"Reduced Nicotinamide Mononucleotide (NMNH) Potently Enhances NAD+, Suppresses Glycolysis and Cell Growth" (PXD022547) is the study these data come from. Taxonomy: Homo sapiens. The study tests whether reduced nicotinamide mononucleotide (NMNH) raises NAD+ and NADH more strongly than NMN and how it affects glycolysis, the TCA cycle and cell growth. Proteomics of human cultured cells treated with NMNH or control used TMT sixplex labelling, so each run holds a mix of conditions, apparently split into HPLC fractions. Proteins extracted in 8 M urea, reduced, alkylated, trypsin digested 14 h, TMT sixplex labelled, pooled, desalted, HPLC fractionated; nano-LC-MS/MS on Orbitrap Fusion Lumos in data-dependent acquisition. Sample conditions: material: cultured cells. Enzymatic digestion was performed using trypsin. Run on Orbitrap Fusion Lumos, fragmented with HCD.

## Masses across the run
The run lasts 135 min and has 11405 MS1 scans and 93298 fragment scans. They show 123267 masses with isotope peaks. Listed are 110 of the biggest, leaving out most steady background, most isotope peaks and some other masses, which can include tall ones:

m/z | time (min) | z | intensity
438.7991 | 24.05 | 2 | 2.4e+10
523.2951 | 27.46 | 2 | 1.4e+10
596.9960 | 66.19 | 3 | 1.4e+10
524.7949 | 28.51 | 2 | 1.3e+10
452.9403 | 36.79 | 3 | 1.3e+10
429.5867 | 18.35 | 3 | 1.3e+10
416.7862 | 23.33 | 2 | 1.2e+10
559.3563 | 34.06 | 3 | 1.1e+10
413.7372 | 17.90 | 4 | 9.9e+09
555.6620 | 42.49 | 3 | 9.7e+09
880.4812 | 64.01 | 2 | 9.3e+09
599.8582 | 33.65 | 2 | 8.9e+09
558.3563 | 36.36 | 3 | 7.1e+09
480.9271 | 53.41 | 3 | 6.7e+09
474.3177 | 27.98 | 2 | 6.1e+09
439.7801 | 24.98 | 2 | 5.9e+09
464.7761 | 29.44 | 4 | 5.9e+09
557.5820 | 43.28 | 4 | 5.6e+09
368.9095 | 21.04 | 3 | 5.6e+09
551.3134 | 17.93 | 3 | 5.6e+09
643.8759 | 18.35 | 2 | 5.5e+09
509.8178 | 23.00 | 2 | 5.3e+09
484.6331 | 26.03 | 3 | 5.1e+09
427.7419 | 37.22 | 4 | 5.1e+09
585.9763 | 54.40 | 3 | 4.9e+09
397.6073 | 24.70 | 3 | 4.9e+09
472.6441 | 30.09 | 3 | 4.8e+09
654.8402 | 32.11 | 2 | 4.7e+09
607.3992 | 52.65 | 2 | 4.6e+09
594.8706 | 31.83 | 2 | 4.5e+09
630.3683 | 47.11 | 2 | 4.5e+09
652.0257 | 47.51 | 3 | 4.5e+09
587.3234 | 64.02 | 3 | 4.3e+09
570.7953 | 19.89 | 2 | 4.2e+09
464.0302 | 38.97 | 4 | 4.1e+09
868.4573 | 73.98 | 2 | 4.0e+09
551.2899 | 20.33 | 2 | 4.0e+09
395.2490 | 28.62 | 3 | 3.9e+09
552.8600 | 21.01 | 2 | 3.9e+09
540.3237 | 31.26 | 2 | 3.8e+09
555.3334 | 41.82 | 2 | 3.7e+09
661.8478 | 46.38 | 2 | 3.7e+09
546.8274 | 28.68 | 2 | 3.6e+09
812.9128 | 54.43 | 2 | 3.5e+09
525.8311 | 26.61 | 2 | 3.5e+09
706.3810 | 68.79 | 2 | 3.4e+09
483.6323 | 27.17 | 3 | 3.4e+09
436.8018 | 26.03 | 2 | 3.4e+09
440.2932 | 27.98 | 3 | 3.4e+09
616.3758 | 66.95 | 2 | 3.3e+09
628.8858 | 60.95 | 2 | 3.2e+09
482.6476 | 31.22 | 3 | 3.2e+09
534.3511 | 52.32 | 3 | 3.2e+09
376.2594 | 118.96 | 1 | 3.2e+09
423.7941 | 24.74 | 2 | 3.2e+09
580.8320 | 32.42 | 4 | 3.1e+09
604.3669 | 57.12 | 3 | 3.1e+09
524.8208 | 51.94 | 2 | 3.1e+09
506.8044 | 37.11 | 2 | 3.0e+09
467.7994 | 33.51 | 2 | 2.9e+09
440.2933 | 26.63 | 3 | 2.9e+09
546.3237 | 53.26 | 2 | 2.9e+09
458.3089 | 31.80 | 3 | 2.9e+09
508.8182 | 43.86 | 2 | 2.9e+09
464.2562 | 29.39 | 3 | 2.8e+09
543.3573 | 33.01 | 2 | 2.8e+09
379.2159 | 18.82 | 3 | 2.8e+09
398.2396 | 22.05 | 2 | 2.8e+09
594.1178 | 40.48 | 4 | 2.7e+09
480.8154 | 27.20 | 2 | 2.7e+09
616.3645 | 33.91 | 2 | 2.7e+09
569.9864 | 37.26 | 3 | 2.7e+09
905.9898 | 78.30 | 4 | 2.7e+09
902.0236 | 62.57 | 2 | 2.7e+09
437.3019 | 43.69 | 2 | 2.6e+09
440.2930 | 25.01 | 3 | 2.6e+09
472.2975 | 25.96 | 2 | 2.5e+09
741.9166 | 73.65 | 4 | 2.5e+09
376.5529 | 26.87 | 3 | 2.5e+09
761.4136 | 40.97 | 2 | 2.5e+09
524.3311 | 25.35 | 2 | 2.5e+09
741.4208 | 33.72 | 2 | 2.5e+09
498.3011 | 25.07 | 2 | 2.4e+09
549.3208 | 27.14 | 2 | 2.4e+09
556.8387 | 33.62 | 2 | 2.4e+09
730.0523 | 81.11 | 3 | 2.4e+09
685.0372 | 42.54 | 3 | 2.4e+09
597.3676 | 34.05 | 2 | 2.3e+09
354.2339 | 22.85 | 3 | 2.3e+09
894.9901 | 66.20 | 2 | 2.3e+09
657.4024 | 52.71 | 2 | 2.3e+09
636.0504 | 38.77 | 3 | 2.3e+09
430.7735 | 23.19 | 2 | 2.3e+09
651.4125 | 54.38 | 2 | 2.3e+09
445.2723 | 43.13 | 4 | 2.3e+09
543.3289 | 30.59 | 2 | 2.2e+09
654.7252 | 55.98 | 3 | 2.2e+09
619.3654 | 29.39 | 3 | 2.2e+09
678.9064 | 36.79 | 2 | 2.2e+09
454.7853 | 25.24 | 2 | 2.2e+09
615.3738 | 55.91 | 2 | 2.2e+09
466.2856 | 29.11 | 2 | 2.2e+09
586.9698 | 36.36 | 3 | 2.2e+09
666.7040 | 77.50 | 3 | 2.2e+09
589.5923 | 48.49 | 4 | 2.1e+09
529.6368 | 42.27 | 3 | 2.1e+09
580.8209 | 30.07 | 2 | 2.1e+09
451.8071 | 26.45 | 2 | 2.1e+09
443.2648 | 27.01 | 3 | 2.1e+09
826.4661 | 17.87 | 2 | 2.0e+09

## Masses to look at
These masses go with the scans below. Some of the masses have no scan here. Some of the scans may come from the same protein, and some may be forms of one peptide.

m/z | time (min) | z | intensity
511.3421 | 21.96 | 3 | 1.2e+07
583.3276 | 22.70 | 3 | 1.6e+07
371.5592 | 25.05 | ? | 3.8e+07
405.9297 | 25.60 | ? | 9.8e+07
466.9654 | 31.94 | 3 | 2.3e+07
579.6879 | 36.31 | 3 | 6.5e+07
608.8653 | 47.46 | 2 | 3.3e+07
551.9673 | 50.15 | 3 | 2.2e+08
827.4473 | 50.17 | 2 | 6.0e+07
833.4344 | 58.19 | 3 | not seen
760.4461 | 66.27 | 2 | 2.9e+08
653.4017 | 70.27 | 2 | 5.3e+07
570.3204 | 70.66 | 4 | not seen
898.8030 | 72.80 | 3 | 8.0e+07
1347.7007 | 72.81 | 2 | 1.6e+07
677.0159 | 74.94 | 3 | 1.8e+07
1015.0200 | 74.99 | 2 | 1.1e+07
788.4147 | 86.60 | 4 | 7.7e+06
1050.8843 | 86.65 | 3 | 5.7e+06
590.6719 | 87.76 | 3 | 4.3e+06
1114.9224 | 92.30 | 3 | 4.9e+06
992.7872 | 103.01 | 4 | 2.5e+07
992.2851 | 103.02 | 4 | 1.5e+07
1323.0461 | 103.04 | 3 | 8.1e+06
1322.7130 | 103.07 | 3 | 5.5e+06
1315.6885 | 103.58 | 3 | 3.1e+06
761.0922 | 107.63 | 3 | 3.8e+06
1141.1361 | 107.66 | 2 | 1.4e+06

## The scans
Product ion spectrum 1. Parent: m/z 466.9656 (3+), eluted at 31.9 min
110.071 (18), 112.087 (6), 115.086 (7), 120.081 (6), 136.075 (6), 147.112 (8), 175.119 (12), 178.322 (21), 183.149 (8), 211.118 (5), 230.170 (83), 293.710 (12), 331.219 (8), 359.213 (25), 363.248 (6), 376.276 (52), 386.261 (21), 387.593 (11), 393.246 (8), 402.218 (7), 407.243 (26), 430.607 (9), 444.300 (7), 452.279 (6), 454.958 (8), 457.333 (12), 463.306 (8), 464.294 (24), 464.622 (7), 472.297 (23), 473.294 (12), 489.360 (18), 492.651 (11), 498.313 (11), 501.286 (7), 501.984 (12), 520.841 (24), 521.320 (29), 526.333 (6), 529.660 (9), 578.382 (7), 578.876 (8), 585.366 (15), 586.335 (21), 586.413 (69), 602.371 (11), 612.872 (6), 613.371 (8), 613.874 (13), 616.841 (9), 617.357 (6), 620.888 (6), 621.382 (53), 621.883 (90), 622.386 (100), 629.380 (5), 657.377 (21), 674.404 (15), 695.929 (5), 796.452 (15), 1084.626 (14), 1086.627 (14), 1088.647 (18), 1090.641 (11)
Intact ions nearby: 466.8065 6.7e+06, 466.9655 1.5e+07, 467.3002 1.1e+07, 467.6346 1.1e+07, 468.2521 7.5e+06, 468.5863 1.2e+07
Best candidate: [TMT6plex]-EINARPIK[TMT6plex]
Estimated confidence: 99%
Also possible: -
Identified fragments:
y(1) 376.276
y(2) 489.360
y(3) 586.413
y(3) 2+ 293.710
y(7) 2+ 520.841
b(1) 359.213
b(2) 472.297
b(3) 586.335
b(4) 657.377
b(5) 2+ 407.243
y(4)-NH3 2+ 363.248
b(5)-NH3 796.452
a(1) 331.219
a(2) 444.300
a(4) 629.380
immonium R-NH3 112.087
intact tag 230.170

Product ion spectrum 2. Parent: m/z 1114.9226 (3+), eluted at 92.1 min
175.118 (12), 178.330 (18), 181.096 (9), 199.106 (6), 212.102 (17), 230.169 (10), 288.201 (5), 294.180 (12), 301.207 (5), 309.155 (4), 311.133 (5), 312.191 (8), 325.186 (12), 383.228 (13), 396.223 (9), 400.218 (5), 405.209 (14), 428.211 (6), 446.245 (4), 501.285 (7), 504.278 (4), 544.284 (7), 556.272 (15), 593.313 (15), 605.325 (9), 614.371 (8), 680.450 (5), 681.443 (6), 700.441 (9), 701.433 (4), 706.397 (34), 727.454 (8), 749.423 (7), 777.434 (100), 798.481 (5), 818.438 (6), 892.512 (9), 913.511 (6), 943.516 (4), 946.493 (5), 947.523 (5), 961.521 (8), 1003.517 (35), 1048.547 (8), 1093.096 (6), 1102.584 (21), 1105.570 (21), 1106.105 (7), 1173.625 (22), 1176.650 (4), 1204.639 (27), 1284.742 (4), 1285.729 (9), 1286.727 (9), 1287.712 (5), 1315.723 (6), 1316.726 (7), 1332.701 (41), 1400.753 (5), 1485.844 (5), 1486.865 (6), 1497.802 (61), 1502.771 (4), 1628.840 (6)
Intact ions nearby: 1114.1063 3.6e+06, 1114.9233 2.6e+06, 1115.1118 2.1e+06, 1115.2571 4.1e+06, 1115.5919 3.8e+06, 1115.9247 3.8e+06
Best candidate: [TMT6plex]-ESFLAPSSGVQPTLAMPNIAVGQNVTVTER
Estimated confidence: 99%
Also possible: -
Identified fragments:
y(1) 175.118
y(3) 405.209
y(4) 504.278
y(5) 605.325
y(7) 818.438
y(8) 946.493
y(9) 1003.517
y(10) 1102.584
y(11) 1173.625
y(13) 1400.753
y(14) 1497.802
y(15) 1628.840
b(2) 446.245
b(3) 593.313
b(4) 706.397
b(5) 777.434
b(7) 961.521
b(8) 1048.547
b(9) 1105.570
b(10) 1204.639
b(11) 1332.701
b(7)-H2O 943.516
a(10) 1176.650
int PT-H2O 181.096
int PT 199.106
int PN 212.102
int PTL-H2O 294.180
int PTL 312.191
int VQP 325.186
int PTLA 383.228
int PNIA 396.223
int PSSGV 428.211
int PSSGVQ 556.272
intact tag 230.169

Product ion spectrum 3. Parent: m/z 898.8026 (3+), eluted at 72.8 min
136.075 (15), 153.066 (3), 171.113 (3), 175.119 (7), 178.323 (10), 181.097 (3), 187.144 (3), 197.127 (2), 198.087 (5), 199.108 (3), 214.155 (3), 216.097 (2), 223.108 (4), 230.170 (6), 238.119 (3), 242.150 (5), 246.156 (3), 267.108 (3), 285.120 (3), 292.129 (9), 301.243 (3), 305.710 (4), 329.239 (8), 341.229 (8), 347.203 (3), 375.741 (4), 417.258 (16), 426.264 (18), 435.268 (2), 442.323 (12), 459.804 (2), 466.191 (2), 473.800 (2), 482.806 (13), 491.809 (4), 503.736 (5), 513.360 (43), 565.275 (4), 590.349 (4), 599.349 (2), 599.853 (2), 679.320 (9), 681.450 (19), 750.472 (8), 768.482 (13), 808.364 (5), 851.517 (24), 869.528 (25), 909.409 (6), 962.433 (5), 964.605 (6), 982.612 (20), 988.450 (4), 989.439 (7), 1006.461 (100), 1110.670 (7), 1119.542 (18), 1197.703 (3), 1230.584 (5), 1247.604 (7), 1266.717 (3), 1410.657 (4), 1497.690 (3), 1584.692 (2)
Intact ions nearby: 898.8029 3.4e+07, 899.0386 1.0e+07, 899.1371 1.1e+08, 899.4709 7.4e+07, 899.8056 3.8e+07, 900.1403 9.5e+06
Best candidate: [TMT6plex]-VLAPASTLQSSYQIPTENSMTAR
Estimated confidence: 99%
Also possible: -
Identified fragments:
y(1) 175.119
y(2) 246.156
y(3) 347.203
y(5) 565.275
y(6) 679.320
y(7) 808.364
y(8) 909.409
y(9) 1006.461
y(9) 2+ 503.736
y(10) 1119.542
y(11) 1247.604
y(12) 1410.657
y(13) 1497.690
b(1) 329.239
b(2) 442.323
b(3) 513.360
b(5) 681.450
b(6) 768.482
b(7) 869.528
b(8) 982.612
b(9) 1110.670
b(10) 1197.703
y(9)-H2O 988.450
y(9)-NH3 989.439
y(11)-NH3 1230.584
b(6)-H2O 750.472
b(7)-H2O 851.517
b(8)-H2O 964.605
b(11)-H2O 1266.717
a(1) 301.243
int PT-CO 171.113
int PT-H2O 181.097
int QS-H2O 198.087
int PT 199.108
int LQ-CO 214.155
int QS 216.097
int LQ 242.150
int YQ 292.129
int QSSY 466.191
immonium Y 136.075
intact tag 230.170

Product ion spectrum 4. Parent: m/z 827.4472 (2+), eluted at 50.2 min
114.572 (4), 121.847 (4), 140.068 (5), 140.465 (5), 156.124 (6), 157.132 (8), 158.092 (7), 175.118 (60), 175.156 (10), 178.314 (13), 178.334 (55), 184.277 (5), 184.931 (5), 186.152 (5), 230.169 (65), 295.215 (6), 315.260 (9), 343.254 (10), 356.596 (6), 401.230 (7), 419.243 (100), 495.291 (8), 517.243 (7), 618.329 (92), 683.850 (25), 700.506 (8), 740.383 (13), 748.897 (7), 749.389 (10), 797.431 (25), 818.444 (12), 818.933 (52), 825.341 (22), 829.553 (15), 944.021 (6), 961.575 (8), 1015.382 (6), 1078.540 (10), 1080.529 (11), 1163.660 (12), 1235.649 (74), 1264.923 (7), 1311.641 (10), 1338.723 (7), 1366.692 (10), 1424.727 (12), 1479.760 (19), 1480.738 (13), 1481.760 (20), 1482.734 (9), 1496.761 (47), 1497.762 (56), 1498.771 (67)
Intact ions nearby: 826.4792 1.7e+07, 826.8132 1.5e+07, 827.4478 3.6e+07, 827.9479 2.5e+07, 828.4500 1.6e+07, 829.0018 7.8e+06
Best candidate: [TMT6plex]-LK[TMT6plex]EC[Carbamidomethyl]MDMLR
Estimated confidence: 99%
Also possible: -
Identified fragments:
y(1) 175.118
y(3) 419.243
y(6) 825.341
y(8) 1311.641
b(1) 343.254
b(2) 700.506
b(3) 829.553
b(4) 2+ 495.291
b(6) 1235.649
b(6) 2+ 618.329
b(7) 1366.692
b(7) 2+ 683.850
y(1)-NH3 158.092
y(3)-H2O 401.230
y(4)-NH3 517.243
a(1) 315.260
precursor-H2O 2+ 818.444
precursor-NH3 2+ 818.933
intact tag 230.169

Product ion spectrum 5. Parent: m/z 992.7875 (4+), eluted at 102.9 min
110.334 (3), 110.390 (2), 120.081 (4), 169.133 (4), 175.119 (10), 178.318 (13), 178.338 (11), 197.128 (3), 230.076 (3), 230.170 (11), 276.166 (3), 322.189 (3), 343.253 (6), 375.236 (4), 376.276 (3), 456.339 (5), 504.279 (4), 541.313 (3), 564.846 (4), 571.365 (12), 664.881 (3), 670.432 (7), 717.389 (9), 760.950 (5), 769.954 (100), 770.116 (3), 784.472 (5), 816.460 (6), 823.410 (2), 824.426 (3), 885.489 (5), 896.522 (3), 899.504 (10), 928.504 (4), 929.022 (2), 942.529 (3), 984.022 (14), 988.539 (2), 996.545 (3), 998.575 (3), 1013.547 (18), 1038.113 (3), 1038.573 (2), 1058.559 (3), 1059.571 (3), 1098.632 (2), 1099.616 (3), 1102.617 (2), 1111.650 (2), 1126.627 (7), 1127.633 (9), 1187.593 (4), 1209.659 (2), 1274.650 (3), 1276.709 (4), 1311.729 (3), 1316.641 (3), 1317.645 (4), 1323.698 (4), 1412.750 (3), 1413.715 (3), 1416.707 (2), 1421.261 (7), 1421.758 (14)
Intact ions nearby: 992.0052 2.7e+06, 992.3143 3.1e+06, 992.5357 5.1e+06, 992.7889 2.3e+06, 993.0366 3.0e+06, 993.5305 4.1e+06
Best candidate: [TMT6plex]-ILDVNDNIPVVENK[TMT6plex]VLEGMVEENQVNVEVTR picked at isotope +2
Estimated confidence: 95%
Also possible: -
Identified fragments:
y(1) 175.119
y(2) 276.166
y(3) 375.236
y(4) 504.279
y(6) 717.389
y(7) 816.460
y(9) 1058.559
y(10) 1187.593
y(11) 1316.641
b(1) 343.253
b(2) 456.339
b(3) 571.365
b(4) 670.432
b(5) 784.472
b(6) 899.504
b(7) 1013.547
b(8) 1126.627
a(8) 1098.632
intact tag 230.170
y(9) 13C 1059.571
b(8) 13C 1127.633
y(11) 13C 1317.645

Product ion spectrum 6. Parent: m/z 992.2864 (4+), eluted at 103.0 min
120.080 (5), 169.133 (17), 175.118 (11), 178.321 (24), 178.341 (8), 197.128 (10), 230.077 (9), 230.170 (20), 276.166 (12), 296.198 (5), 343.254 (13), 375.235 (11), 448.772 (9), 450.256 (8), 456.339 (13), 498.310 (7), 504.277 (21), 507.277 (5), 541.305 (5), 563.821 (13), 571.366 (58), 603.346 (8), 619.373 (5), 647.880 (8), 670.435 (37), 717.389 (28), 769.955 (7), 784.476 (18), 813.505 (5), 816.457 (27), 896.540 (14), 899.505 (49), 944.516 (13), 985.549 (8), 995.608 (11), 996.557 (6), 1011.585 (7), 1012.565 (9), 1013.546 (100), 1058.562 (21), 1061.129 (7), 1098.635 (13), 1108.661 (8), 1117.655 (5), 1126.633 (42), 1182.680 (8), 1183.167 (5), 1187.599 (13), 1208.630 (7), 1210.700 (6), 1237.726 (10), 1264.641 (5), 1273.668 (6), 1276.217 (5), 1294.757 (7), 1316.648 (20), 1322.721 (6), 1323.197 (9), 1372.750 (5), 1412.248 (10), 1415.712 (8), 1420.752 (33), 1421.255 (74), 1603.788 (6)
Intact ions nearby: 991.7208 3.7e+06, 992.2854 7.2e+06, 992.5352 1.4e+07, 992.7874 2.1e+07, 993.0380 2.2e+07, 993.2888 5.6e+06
Best candidate: [TMT6plex]-ILDVNDNIPVVENK[TMT6plex]VLEGMVEENQVNVEVTR
Estimated confidence: 99%
Also possible: -
Identified fragments:
y(1) 175.118
y(2) 276.166
y(3) 375.235
y(4) 504.277
y(5) 603.346
y(6) 717.389
y(7) 816.457
y(8) 944.516
y(9) 1058.562
y(10) 1187.599
y(11) 1316.648
y(12) 1415.712
y(14) 1603.788
y(19) 2+ 1208.630
y(23) 2+ 1420.752
b(1) 343.254
b(2) 456.339
b(3) 571.366
b(4) 670.435
b(5) 784.476
b(6) 899.505
b(7) 1013.546
b(8) 1126.633
b(14) 2+ 1011.585
b(15) 2+ 1061.129
b(16) 2+ 1117.655
b(18) 2+ 1210.700
b(19) 2+ 1276.217
y(20)-NH3 2+ 1264.641
y(23)-NH3 2+ 1412.248
b(16)-H2O 2+ 1108.661
a(7) 985.549
a(8) 1098.635
precursor 3+ 1322.721
int PV-CO 169.133
int PV 197.128
int ND 230.077
int PVV 296.198
int PVVENK[TMT6plex] 896.540
intact tag 230.170
y(23) 2+ 13C 1421.255

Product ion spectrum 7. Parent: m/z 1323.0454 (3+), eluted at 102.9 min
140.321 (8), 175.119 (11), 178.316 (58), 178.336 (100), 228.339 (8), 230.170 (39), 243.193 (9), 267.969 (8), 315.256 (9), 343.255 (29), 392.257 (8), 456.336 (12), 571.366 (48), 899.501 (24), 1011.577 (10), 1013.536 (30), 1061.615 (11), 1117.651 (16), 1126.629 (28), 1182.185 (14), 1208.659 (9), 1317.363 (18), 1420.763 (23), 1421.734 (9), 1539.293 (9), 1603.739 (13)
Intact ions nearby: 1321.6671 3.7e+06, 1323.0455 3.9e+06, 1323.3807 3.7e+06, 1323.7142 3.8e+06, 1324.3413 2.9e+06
Best candidate: [TMT6plex]-ILDVNDNIPVVENK[TMT6plex]VLEGMVEENQVNVEVTR picked at isotope +1
Estimated confidence: 90%
Also possible: -
Identified fragments:
y(1) 175.119
y(19) 2+ 1208.659
y(23) 2+ 1420.763
b(1) 343.255
b(2) 456.336
b(3) 571.366
b(6) 899.501
b(7) 1013.536
b(8) 1126.629
b(14) 2+ 1011.577
b(16) 2+ 1117.651
b(17) 2+ 1182.185
a(1) 315.256
intact tag 230.170

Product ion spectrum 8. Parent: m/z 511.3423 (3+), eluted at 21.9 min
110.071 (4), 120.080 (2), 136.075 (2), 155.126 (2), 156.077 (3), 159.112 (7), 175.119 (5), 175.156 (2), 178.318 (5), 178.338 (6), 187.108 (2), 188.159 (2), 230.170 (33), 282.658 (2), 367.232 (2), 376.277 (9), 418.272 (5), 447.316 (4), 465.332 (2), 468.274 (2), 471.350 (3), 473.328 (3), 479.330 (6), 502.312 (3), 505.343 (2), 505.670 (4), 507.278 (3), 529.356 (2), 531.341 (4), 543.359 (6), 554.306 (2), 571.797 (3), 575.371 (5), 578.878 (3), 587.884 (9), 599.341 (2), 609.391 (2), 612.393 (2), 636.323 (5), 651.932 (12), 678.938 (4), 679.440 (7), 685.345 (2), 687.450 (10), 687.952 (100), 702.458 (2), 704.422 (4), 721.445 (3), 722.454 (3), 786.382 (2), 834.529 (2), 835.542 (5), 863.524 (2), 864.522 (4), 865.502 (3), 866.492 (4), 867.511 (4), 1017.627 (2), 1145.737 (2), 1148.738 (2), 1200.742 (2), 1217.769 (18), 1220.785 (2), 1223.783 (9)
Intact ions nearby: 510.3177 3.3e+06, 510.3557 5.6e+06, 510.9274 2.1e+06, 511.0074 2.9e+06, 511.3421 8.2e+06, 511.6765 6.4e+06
Best candidate: K[TMT6plex]LK[TMT6plex]EQAK[TMT6plex]
Estimated confidence: 55%
Also possible: [TMT6plex]-KLK[TMT6plex]EQAK[TMT6plex] 40%
The fragments leave the site open.
Identified fragments under the best match:
y(1) 376.277
y(2) 447.316
y(3) 575.371
y(4) 704.422
y(5) 2+ 531.341
y(6) 2+ 587.884
b(2) 471.350
b(4) 2+ 479.330
b(5) 2+ 543.359
b(6) 2+ 578.878
precursor-H2O 3+ 505.343
precursor-NH3 3+ 505.670
intact tag 230.170

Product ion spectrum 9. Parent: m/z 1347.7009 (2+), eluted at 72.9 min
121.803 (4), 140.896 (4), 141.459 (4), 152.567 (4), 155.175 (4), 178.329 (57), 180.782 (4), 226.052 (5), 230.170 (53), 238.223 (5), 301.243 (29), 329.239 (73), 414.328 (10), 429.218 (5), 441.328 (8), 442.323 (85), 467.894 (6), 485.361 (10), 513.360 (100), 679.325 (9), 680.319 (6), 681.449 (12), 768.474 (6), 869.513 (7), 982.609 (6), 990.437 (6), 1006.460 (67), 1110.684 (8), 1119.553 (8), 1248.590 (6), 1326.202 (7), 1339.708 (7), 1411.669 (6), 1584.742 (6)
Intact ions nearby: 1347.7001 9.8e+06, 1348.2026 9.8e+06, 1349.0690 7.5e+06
The same neutral mass as scan 3, in a different charge state and at about the same time. Shared peaks include that scan's b(5), b(6), b(7), b(8), b(9), y(6), y(9) and y(10).
Best candidate: [TMT6plex]-VLAPASTLQSSYQIPTENSMTAR
Estimated confidence: 99%
Also possible: -
Identified fragments:
y(6) 679.325
y(9) 1006.460
y(10) 1119.553
y(14) 1584.742
b(1) 329.239
b(2) 442.323
b(3) 513.360
b(5) 681.449
b(6) 768.474
b(7) 869.513
b(8) 982.609
b(9) 1110.684
a(1) 301.243
a(2) 414.328
a(3) 485.361
intact tag 230.170

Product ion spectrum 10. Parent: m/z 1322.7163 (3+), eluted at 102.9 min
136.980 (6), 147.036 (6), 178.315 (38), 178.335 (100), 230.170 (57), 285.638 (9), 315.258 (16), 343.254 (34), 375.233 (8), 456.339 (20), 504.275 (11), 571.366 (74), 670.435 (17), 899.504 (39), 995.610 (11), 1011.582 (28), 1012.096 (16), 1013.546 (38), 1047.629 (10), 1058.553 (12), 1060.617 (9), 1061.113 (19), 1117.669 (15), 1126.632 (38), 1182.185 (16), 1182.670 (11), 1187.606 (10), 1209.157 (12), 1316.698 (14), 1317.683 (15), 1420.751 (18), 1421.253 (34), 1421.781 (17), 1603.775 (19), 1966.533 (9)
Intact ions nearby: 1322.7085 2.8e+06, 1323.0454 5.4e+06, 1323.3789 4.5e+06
The same neutral mass as scan 6, at another charge and at about the same time. Recurring here: that scan's b(15) 2+, b(16) 2+, y(3), y(4), y(9), y(10), y(14) and y(23) 2+.
Best candidate: [TMT6plex]-ILDVNDNIPVVENK[TMT6plex]VLEGMVEENQVNVEVTR
Estimated confidence: 99%
Also possible: -
Identified fragments:
y(3) 375.233
y(4) 504.275
y(9) 1058.553
y(10) 1187.606
y(14) 1603.775
y(23) 2+ 1420.751
b(1) 343.254
b(2) 456.339
b(3) 571.366
b(4) 670.435
b(6) 899.504
b(7) 1013.546
b(8) 1126.632
b(14) 2+ 1011.582
b(15) 2+ 1061.113
b(16) 2+ 1117.669
b(17) 2+ 1182.185
a(1) 315.258
intact tag 230.170
y(23) 2+ 13C 1421.253

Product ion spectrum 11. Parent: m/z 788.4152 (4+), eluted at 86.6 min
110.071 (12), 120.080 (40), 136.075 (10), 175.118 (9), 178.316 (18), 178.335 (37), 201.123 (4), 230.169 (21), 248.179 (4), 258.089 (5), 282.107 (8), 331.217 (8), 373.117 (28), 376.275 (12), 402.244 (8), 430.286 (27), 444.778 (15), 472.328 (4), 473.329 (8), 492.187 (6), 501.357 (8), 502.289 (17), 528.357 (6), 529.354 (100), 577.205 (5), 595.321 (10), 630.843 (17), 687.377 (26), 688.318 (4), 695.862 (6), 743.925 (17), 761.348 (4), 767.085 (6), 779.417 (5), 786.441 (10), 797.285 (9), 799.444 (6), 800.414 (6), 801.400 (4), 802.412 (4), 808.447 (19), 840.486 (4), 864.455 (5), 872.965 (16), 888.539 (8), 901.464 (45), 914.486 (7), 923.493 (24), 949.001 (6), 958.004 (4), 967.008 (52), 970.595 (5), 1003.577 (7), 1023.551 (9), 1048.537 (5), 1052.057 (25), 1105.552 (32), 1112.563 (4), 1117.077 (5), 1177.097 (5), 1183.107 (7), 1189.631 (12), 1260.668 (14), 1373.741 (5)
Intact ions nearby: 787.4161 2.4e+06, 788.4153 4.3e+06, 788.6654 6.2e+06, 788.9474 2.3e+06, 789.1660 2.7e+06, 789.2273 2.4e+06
Best candidate: [TMT6plex]-TVVPC[Carbamidomethyl]DFGLSTEEILAADDK[TMT6plex]ELNR
Estimated confidence: 99%
Also possible: -
Identified fragments:
y(1) 175.118
y(3) 402.244
y(5) 888.539
y(5) 2+ 444.778
y(6) 1003.577
y(6) 2+ 502.289
y(8) 1189.631
y(8) 2+ 595.321
y(9) 1260.668
y(9) 2+ 630.843
y(10) 1373.741
y(10) 2+ 687.377
y(11) 2+ 743.925
y(12) 2+ 808.447
y(13) 2+ 872.965
y(14) 2+ 923.493
y(15) 2+ 967.008
y(16) 2+ 1023.551
y(17) 2+ 1052.057
y(19) 2+ 1183.107
b(1) 331.217
b(2) 430.286
b(3) 529.354
b(5) 786.441
b(6) 901.464
b(7) 1048.537
b(8) 1105.552
y(12)-H2O 2+ 799.444
y(13)-NH3 2+ 864.455
y(14)-H2O 2+ 914.486
y(15)-H2O 2+ 958.004
y(18)-NH3 2+ 1117.077
a(3) 501.357
int LS 201.123
int PC[Carbamidomethyl] 258.089
int PC[Carbamidomethyl]D 373.117
int PC[Carbamidomethyl]DFG 577.205
immonium F 120.080
intact tag 230.169

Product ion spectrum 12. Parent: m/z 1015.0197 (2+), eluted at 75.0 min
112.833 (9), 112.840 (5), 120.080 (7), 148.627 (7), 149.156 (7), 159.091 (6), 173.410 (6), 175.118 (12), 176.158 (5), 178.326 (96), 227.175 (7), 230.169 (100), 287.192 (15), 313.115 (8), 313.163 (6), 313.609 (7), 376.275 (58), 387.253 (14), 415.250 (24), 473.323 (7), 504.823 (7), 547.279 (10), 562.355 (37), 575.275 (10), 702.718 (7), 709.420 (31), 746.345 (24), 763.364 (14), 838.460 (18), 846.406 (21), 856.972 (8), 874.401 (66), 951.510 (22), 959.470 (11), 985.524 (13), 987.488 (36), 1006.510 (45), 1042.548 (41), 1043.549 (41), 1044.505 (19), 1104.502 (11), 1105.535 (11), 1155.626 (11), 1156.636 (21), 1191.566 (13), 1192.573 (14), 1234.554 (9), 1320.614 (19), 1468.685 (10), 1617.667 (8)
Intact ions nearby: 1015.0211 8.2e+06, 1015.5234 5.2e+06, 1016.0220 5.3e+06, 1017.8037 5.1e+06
Best candidate: [TMT6plex]-GQC[Carbamidomethyl]GNQIGFEFWK[TMT6plex]
Estimated confidence: 99%
Also possible: -
Identified fragments:
y(1) 376.275
y(2) 562.355
y(3) 709.420
y(4) 838.460
y(5) 985.524
y(6) 1042.548
y(7) 1155.626
b(1) 287.192
b(2) 415.250
b(3) 575.275
b(5) 746.345
b(6) 874.401
b(7) 987.488
b(8) 1044.505
b(9) 1191.566
b(10) 1320.614
a(2) 387.253
a(3) 547.279
a(6) 846.406
precursor-NH3 2+ 1006.510
immonium F 120.080
immonium W 159.091
intact tag 230.169
y(6) 13C 1043.549
b(9) 13C 1192.573

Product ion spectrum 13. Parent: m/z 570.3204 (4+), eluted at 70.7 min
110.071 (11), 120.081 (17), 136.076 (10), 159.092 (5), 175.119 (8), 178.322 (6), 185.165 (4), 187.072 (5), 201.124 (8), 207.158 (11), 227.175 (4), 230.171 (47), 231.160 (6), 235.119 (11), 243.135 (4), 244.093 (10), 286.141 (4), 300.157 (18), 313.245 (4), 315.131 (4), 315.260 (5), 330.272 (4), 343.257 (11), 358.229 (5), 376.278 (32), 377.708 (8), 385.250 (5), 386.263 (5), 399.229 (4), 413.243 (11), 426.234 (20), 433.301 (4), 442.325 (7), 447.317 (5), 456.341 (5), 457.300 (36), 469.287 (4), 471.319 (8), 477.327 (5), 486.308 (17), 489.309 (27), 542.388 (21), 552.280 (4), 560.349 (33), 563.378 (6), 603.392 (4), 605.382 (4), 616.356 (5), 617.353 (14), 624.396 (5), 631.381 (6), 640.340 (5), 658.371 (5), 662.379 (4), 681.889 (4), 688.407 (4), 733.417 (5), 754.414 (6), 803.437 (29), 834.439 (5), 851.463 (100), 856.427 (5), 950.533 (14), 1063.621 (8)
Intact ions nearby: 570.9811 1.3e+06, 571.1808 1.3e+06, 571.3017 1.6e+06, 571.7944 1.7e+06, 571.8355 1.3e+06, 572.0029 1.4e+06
Best candidate: K[TMT6plex]MAAGDIGELLVPHMPTIR
Estimated confidence: 98%
Also possible: -
Identified fragments:
y(1) 175.119
y(4) 486.308
y(5) 617.353
y(6) 754.414
y(6) 2+ 377.708
y(7) 851.463
y(7) 2+ 426.234
y(8) 950.533
y(9) 1063.621
y(12) 2+ 681.889
b(2) 489.309
b(3) 560.349
b(4) 631.381
b(5) 688.407
b(6) 803.437
y(4)-NH3 469.287
y(7)-NH3 834.439
a(1) 330.272
a(4) 603.392
int GE 187.072
int LL 227.175
int PH 235.119
int EL 243.135
int AGD 244.093
int GDI 286.141
int IGE 300.157
int AAGD 315.131
int IGEL 413.243
immonium H 110.071
intact tag 230.171

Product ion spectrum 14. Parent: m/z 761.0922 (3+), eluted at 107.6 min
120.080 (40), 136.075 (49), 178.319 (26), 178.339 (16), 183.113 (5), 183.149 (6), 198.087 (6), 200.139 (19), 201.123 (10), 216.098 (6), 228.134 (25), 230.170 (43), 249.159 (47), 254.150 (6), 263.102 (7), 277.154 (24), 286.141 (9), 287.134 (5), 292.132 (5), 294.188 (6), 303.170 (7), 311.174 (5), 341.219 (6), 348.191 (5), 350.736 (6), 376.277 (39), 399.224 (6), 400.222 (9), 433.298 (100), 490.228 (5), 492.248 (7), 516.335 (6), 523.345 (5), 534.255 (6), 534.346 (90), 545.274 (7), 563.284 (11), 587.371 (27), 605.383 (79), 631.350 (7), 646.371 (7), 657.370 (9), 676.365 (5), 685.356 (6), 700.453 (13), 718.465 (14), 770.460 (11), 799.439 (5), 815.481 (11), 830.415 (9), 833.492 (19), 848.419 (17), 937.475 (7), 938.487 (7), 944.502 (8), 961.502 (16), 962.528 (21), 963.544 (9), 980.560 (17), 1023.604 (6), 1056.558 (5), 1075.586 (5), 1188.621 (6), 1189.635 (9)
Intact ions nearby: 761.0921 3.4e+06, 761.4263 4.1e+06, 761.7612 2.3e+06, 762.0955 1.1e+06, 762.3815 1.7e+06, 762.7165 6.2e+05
Best candidate: YLASGAIDGIINIFDIATGK[TMT6plex]
Estimated confidence: 99%
Also possible: -
Identified fragments:
y(1) 376.277
y(2) 433.298
y(3) 534.346
y(4) 605.383
y(5) 718.465
y(6) 833.492
y(7) 980.560
b(2) 277.154
b(3) 348.191
b(5) 492.248
b(6) 563.284
b(7) 676.365
b(9) 848.419
b(10) 961.502
b(12) 1188.621
y(3)-H2O 516.335
y(4)-H2O 587.371
y(4)-H2O 2+ 294.188
y(5)-H2O 700.453
y(5)-H2O 2+ 350.736
y(6)-H2O 815.481
y(7)-NH3 963.544
b(6)-H2O 545.274
b(9)-H2O 830.415
a(2) 249.159
int ASG-H2O 198.087
int IN-CO 200.139
int ASG 216.098
int IN 228.134
int FD 263.102
int IDG 286.141
int ASGA 287.134
int IIN 341.219
int IDGI 399.224
int NIFD 490.228
immonium F 120.080
immonium Y 136.075
intact tag 230.170

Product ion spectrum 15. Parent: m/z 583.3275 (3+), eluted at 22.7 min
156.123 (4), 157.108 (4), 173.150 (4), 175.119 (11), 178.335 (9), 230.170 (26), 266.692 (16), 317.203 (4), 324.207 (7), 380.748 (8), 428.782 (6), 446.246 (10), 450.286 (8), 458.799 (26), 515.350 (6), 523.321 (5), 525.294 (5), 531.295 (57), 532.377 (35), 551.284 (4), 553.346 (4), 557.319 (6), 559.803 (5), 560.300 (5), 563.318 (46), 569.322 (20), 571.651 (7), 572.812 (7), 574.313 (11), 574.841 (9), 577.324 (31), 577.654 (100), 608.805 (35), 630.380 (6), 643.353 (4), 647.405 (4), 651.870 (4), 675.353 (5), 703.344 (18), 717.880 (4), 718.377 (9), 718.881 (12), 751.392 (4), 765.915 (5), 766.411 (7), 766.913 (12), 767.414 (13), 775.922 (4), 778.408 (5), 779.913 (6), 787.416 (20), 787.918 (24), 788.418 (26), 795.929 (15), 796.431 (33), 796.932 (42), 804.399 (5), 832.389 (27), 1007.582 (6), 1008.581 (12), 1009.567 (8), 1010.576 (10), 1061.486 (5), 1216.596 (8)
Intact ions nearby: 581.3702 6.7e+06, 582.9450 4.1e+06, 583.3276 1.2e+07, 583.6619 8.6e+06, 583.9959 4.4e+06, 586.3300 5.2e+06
Best candidate: [TMT6plex]-SEQEELRDK[TMT6plex]R
Estimated confidence: 99%
Also possible: -
Identified fragments:
y(1) 175.119
y(2) 532.377
y(2) 2+ 266.692
y(3) 647.405
y(3) 2+ 324.207
y(5) 2+ 458.799
y(6) 2+ 523.321
y(8) 2+ 651.870
b(1) 317.203
b(2) 446.246
b(4) 703.344
b(5) 832.389
b(7) 2+ 551.284
b(8) 1216.596
b(8) 2+ 608.805
y(1)-H2O 157.108
y(2)-NH3 515.350
y(3)-NH3 630.380
y(5)-NH3 2+ 450.286
y(8)-NH3 2+ 643.353
a(4) 675.353
a(5) 804.399
precursor-H2O 3+ 577.324
precursor-NH3 3+ 577.654
intact tag 230.170

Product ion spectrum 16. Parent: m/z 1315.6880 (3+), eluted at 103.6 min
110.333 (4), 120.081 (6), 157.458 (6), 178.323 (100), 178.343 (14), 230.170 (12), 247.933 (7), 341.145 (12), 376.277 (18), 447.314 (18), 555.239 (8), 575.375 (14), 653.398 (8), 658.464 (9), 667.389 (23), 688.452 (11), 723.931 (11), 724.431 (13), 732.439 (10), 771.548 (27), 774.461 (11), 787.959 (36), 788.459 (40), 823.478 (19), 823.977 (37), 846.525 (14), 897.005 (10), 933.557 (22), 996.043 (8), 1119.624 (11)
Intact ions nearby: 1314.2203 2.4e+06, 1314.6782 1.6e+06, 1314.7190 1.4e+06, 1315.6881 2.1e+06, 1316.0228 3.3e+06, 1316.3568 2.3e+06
Best candidate: [TMT6plex]-AK[TMT6plex]IPFSAC[Carbamidomethyl]LQAFSEPENVDDFWSSALQAK[TMT6plex] picked at isotope +1
Estimated confidence: 98%
Also possible: -
Identified fragments:
y(1) 376.277
y(2) 447.314
y(3) 575.375
y(4) 688.452
y(6) 846.525
y(7) 933.557
y(8) 1119.624
b(2) 658.464
b(3) 771.548
b(8) 2+ 667.389
b(9) 2+ 723.931
b(10) 2+ 787.959
b(11) 2+ 823.478
b(12) 2+ 897.005
b(14)-H2O 2+ 996.043
int PEN 341.145
int PENVD 555.239
immonium F 120.081
intact tag 230.170
b(9) 2+ 13C 724.431
b(10) 2+ 13C 788.459
b(11) 2+ 13C 823.977

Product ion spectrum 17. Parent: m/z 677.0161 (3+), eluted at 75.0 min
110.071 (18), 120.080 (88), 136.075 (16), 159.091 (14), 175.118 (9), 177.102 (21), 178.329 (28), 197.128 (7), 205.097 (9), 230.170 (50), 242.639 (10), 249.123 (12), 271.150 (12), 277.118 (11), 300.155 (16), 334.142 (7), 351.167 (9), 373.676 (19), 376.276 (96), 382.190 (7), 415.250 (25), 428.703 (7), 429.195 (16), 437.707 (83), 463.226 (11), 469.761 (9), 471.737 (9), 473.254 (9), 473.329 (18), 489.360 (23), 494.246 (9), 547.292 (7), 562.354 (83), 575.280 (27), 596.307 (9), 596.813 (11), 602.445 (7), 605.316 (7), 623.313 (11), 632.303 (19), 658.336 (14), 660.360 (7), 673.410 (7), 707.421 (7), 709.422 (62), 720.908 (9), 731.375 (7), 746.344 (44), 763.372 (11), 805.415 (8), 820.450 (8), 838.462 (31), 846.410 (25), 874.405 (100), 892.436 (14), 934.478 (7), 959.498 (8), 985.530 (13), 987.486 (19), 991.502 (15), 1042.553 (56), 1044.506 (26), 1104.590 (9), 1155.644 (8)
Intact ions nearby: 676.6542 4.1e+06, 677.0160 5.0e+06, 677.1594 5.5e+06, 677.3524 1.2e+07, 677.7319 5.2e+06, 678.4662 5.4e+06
The same neutral mass as scan 12, in a different charge state and at about the same time. The peaks in common include scan 12's b(8), y(1), y(2), y(3), y(4), y(5), y(6) and y(7).
Best candidate: [TMT6plex]-GQC[Carbamidomethyl]GNQIGFEFWK[TMT6plex]
Estimated confidence: 99%
Also possible: -
Identified fragments:
y(1) 376.276
y(2) 562.354
y(3) 709.422
y(4) 838.462
y(5) 985.530
y(6) 1042.553
y(7) 1155.644
b(2) 415.250
b(3) 575.280
b(4) 632.303
b(5) 746.344
b(6) 874.405
b(7) 987.486
b(8) 1044.506
y(4)-H2O 820.450
a(6) 846.410
int GF-CO 177.102
int GF 205.097
int FE-CO 249.123
int FE 277.118
int GFE 334.142
immonium F 120.080
immonium W 159.091
intact tag 230.170

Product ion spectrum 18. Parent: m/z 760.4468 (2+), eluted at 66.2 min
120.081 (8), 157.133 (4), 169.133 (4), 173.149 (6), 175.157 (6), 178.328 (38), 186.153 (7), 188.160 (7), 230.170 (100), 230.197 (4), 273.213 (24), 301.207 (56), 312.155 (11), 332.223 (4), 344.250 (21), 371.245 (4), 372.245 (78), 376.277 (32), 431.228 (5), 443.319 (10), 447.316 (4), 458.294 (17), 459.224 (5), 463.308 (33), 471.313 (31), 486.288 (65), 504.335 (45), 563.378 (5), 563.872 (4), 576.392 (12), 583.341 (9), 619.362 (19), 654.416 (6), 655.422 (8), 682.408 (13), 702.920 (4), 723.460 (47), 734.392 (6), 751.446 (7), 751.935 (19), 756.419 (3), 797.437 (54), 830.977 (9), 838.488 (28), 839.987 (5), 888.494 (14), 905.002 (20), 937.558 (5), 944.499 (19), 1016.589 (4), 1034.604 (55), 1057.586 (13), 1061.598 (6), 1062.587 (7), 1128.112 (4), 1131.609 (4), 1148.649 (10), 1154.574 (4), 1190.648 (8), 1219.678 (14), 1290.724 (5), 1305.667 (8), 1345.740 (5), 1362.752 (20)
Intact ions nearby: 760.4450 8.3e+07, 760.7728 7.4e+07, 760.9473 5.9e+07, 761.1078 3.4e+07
Best candidate: [TMT6plex]-AANPVDFLSK[TMT6plex]
Estimated confidence: 99%
Also possible: -
Identified fragments:
y(1) 376.277
y(2) 463.308
y(3) 576.392
y(4) 723.460
y(5) 838.488
y(6) 937.558
y(7) 1034.604
y(8) 1148.649
y(9) 1219.678
b(1) 301.207
b(2) 372.245
b(3) 486.288
b(4) 583.341
b(5) 682.408
b(6) 797.437
b(7) 944.499
b(8) 1057.586
y(7)-H2O 1016.589
a(1) 273.213
a(2) 344.250
a(3) 458.294
a(5) 654.416
precursor-H2O 2+ 751.446
precursor-NH3 2+ 751.935
int PVD 312.155
int PVDF 459.224
immonium F 120.081
intact tag 230.170

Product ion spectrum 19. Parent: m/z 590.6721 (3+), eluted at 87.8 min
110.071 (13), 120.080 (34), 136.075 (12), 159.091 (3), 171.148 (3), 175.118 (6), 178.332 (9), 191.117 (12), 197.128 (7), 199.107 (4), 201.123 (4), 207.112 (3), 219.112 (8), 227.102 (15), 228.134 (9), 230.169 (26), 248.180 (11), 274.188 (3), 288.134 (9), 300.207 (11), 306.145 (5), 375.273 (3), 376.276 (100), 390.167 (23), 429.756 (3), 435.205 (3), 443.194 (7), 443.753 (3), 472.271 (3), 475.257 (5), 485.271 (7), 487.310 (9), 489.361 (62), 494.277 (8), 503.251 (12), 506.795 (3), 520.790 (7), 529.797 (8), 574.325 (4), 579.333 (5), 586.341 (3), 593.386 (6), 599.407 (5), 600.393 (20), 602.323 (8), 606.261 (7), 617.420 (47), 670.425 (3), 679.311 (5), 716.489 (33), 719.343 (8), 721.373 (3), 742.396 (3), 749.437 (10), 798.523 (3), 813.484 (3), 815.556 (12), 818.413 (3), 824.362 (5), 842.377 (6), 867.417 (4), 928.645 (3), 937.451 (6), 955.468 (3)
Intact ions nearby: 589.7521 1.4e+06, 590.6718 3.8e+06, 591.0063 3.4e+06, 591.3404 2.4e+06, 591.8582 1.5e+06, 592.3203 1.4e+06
Best candidate: FASFPEYLVVQIK[TMT6plex]
Estimated confidence: 99%
Also possible: -
Identified fragments:
y(1) 376.276
y(2) 489.361
y(3) 617.420
y(4) 716.489
y(5) 815.556
y(6) 928.645
b(2) 219.112
b(3) 306.145
b(6) 679.311
b(7) 842.377
b(8) 955.468
y(3)-H2O 599.407
y(3)-NH3 600.393
y(5)-NH3 798.523
b(3)-H2O 288.134
b(4)-H2O 435.205
b(7)-H2O 824.362
b(8)-H2O 937.451
a(2) 191.117
int PE-CO 199.107
int PE 227.102
int VQ 228.134
int PEY 390.167
int PEYL 503.251
int PEYLV 602.323
immonium F 120.080
immonium Y 136.075
intact tag 230.169

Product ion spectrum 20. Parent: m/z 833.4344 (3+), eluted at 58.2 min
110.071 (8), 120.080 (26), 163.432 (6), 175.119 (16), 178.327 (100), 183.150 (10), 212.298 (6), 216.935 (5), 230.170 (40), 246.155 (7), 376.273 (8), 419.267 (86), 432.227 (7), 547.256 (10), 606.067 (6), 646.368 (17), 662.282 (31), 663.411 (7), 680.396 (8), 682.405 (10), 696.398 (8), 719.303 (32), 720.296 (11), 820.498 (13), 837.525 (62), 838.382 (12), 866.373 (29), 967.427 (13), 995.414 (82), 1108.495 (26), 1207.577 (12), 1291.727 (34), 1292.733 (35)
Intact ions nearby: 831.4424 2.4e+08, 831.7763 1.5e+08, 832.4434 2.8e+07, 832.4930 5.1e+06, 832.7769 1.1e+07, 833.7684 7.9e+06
Best candidate: [TMT6plex]-SDDDGFEIVPIEDPAK[TMT6plex]HR
Estimated confidence: 99%
Also possible: -
Identified fragments:
y(1) 175.119
y(5) 837.525
y(5) 2+ 419.267
y(9) 1291.727
y(9) 2+ 646.368
b(2) 432.227
b(3) 547.256
b(4) 662.282
b(5) 719.303
b(6) 866.373
b(7) 995.414
b(8) 1108.495
b(9) 1207.577
y(5)-NH3 820.498
a(6) 838.382
int PAK[TMT6plex]H 663.411
immonium H 110.071
immonium F 120.080
intact tag 230.170
y(9) 13C 1292.733

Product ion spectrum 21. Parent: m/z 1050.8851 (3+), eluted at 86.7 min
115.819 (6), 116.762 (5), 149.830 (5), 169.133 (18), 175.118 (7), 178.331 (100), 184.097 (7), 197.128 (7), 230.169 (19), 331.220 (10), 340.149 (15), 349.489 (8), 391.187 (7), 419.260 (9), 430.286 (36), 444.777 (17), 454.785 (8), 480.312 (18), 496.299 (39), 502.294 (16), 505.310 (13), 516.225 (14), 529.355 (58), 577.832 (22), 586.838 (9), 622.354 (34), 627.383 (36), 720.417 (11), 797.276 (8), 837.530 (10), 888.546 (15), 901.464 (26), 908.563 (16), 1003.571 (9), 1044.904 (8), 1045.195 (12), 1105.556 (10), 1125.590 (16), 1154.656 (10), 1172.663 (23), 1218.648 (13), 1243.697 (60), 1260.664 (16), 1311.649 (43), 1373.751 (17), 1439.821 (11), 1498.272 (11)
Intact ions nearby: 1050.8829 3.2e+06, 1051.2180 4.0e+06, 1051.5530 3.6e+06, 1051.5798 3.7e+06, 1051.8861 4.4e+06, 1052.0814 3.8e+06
The same neutral mass as scan 11, in a different charge state and at about the same time. The peaks in common include scan 11's b(8), y(1), y(5), y(5) 2+, y(6), y(6) 2+, y(9) and y(10).
Best candidate: [TMT6plex]-TVVPC[Carbamidomethyl]DFGLSTEEILAADDK[TMT6plex]ELNR
Estimated confidence: 90%
Also possible: -
Identified fragments:
y(1) 175.118
y(5) 888.546
y(5) 2+ 444.777
y(6) 1003.571
y(6) 2+ 502.294
y(9) 1260.664
y(10) 1373.751
y(18) 2+ 1125.590
y(21) 2+ 1311.649
b(1) 331.220
b(2) 430.286
b(3) 529.355
b(6) 901.464
b(8) 1105.556
b(9) 1218.648
intact tag 230.169

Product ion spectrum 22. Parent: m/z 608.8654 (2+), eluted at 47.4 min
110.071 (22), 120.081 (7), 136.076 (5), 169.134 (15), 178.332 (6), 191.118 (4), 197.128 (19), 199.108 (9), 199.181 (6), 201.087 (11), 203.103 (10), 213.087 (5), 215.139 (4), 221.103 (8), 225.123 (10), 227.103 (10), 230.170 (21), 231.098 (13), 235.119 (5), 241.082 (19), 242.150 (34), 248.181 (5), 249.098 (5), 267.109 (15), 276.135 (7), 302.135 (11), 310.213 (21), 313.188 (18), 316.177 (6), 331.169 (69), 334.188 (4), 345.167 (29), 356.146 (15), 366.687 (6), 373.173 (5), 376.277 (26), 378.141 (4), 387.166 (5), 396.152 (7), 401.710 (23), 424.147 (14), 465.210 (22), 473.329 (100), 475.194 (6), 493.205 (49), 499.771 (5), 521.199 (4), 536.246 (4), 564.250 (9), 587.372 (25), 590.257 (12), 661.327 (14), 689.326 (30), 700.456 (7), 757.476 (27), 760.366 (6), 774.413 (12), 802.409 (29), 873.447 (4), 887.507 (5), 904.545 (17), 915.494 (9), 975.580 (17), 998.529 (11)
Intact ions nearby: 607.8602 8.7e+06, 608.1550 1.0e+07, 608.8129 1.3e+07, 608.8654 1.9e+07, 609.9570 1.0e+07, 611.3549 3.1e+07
Best candidate: LQAFGLNPK[TMT6plex]
Estimated confidence: 99%
Also possible: -
Identified fragments:
y(1) 376.277
y(2) 473.329
y(3) 587.372
y(4) 700.456
y(5) 757.476
y(6) 904.545
y(7) 975.580
b(2) 242.150
b(3) 313.188
b(2)-NH3 225.123
int AFG 276.135
immonium F 120.081
intact tag 230.170

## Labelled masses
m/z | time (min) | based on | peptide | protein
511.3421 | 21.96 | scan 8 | K[TMT6plex]LK[TMT6plex]EQAK[TMT6plex] (site uncertain) | FTSJ3
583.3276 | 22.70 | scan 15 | [TMT6plex]-SEQEELRDK[TMT6plex]R | KRI1
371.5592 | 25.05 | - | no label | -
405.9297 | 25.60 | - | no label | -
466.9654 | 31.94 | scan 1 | [TMT6plex]-EINARPIK[TMT6plex] | FTSJ3
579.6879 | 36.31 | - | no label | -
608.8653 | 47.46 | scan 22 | LQAFGLNPK[TMT6plex] | KRI1
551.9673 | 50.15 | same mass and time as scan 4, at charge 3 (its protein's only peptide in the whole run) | [TMT6plex]-LK[TMT6plex]EC[Carbamidomethyl]MDMLR | GLS (rests on one peptide)
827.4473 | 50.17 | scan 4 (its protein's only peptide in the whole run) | [TMT6plex]-LK[TMT6plex]EC[Carbamidomethyl]MDMLR | GLS (rests on one peptide)
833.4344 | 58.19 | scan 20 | [TMT6plex]-SDDDGFEIVPIEDPAK[TMT6plex]HR | FTSJ3
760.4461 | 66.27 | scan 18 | [TMT6plex]-AANPVDFLSK[TMT6plex] | FTSJ3
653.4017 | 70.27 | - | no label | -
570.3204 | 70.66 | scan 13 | K[TMT6plex]MAAGDIGELLVPHMPTIR | USP13
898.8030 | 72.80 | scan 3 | [TMT6plex]-VLAPASTLQSSYQIPTENSMTAR | DSG2
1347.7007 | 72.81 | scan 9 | [TMT6plex]-VLAPASTLQSSYQIPTENSMTAR | DSG2
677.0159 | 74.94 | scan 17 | [TMT6plex]-GQC[Carbamidomethyl]GNQIGFEFWK[TMT6plex] | TUBG2 (or a close relative)
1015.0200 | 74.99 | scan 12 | [TMT6plex]-GQC[Carbamidomethyl]GNQIGFEFWK[TMT6plex] | TUBG2 (or a close relative)
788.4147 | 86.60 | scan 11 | [TMT6plex]-TVVPC[Carbamidomethyl]DFGLSTEEILAADDK[TMT6plex]ELNR | KRI1
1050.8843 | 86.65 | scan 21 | [TMT6plex]-TVVPC[Carbamidomethyl]DFGLSTEEILAADDK[TMT6plex]ELNR | KRI1
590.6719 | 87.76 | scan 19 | FASFPEYLVVQIK[TMT6plex] | USP13
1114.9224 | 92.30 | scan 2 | [TMT6plex]-ESFLAPSSGVQPTLAMPNIAVGQNVTVTER | DSG2
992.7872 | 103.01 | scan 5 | [TMT6plex]-ILDVNDNIPVVENK[TMT6plex]VLEGMVEENQVNVEVTR picked at isotope +2 | DSG2
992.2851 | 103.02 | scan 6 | [TMT6plex]-ILDVNDNIPVVENK[TMT6plex]VLEGMVEENQVNVEVTR | DSG2
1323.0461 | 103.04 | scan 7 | [TMT6plex]-ILDVNDNIPVVENK[TMT6plex]VLEGMVEENQVNVEVTR picked at isotope +1 | DSG2
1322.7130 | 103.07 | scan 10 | [TMT6plex]-ILDVNDNIPVVENK[TMT6plex]VLEGMVEENQVNVEVTR | DSG2
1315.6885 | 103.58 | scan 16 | [TMT6plex]-AK[TMT6plex]IPFSAC[Carbamidomethyl]LQAFSEPENVDDFWSSALQAK[TMT6plex] picked at isotope +1 | USP13
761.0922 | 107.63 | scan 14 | YLASGAIDGIINIFDIATGK[TMT6plex] | SKIC8
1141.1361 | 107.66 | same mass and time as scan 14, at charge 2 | YLASGAIDGIINIFDIATGK[TMT6plex] | SKIC8

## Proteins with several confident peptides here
- Scans 1, 8, 18 and 20: 4 peptides of pre-rRNA 2'-O-ribose RNA methyltransferase FTSJ3 (FTSJ3, Q8IY81). These scans cover residues 260-269, 322-328, 644-661 and 733-740 of its 847 residues.
- Scans 2, 3, 5, 6, 7, 9 and 10: 3 peptides of Desmoglein-2 (DSG2, Q14126). These scans cover residues 262-292 and 1020-1072 of its 1118 residues.
- Scans 11, 15, 21 and 22: 3 peptides of Protein KRI1 homolog (KRI1, Q8N9T8). These scans cover residues 527-550, 562-571 and 674-682 of its 703 residues.
- Scans 13, 16 and 19: 3 peptides of Ubiquitin carboxyl-terminal hydrolase 13 (USP13, Q92995). These scans cover residues 18-36, 537-565 and 574-586 of its 863 residues.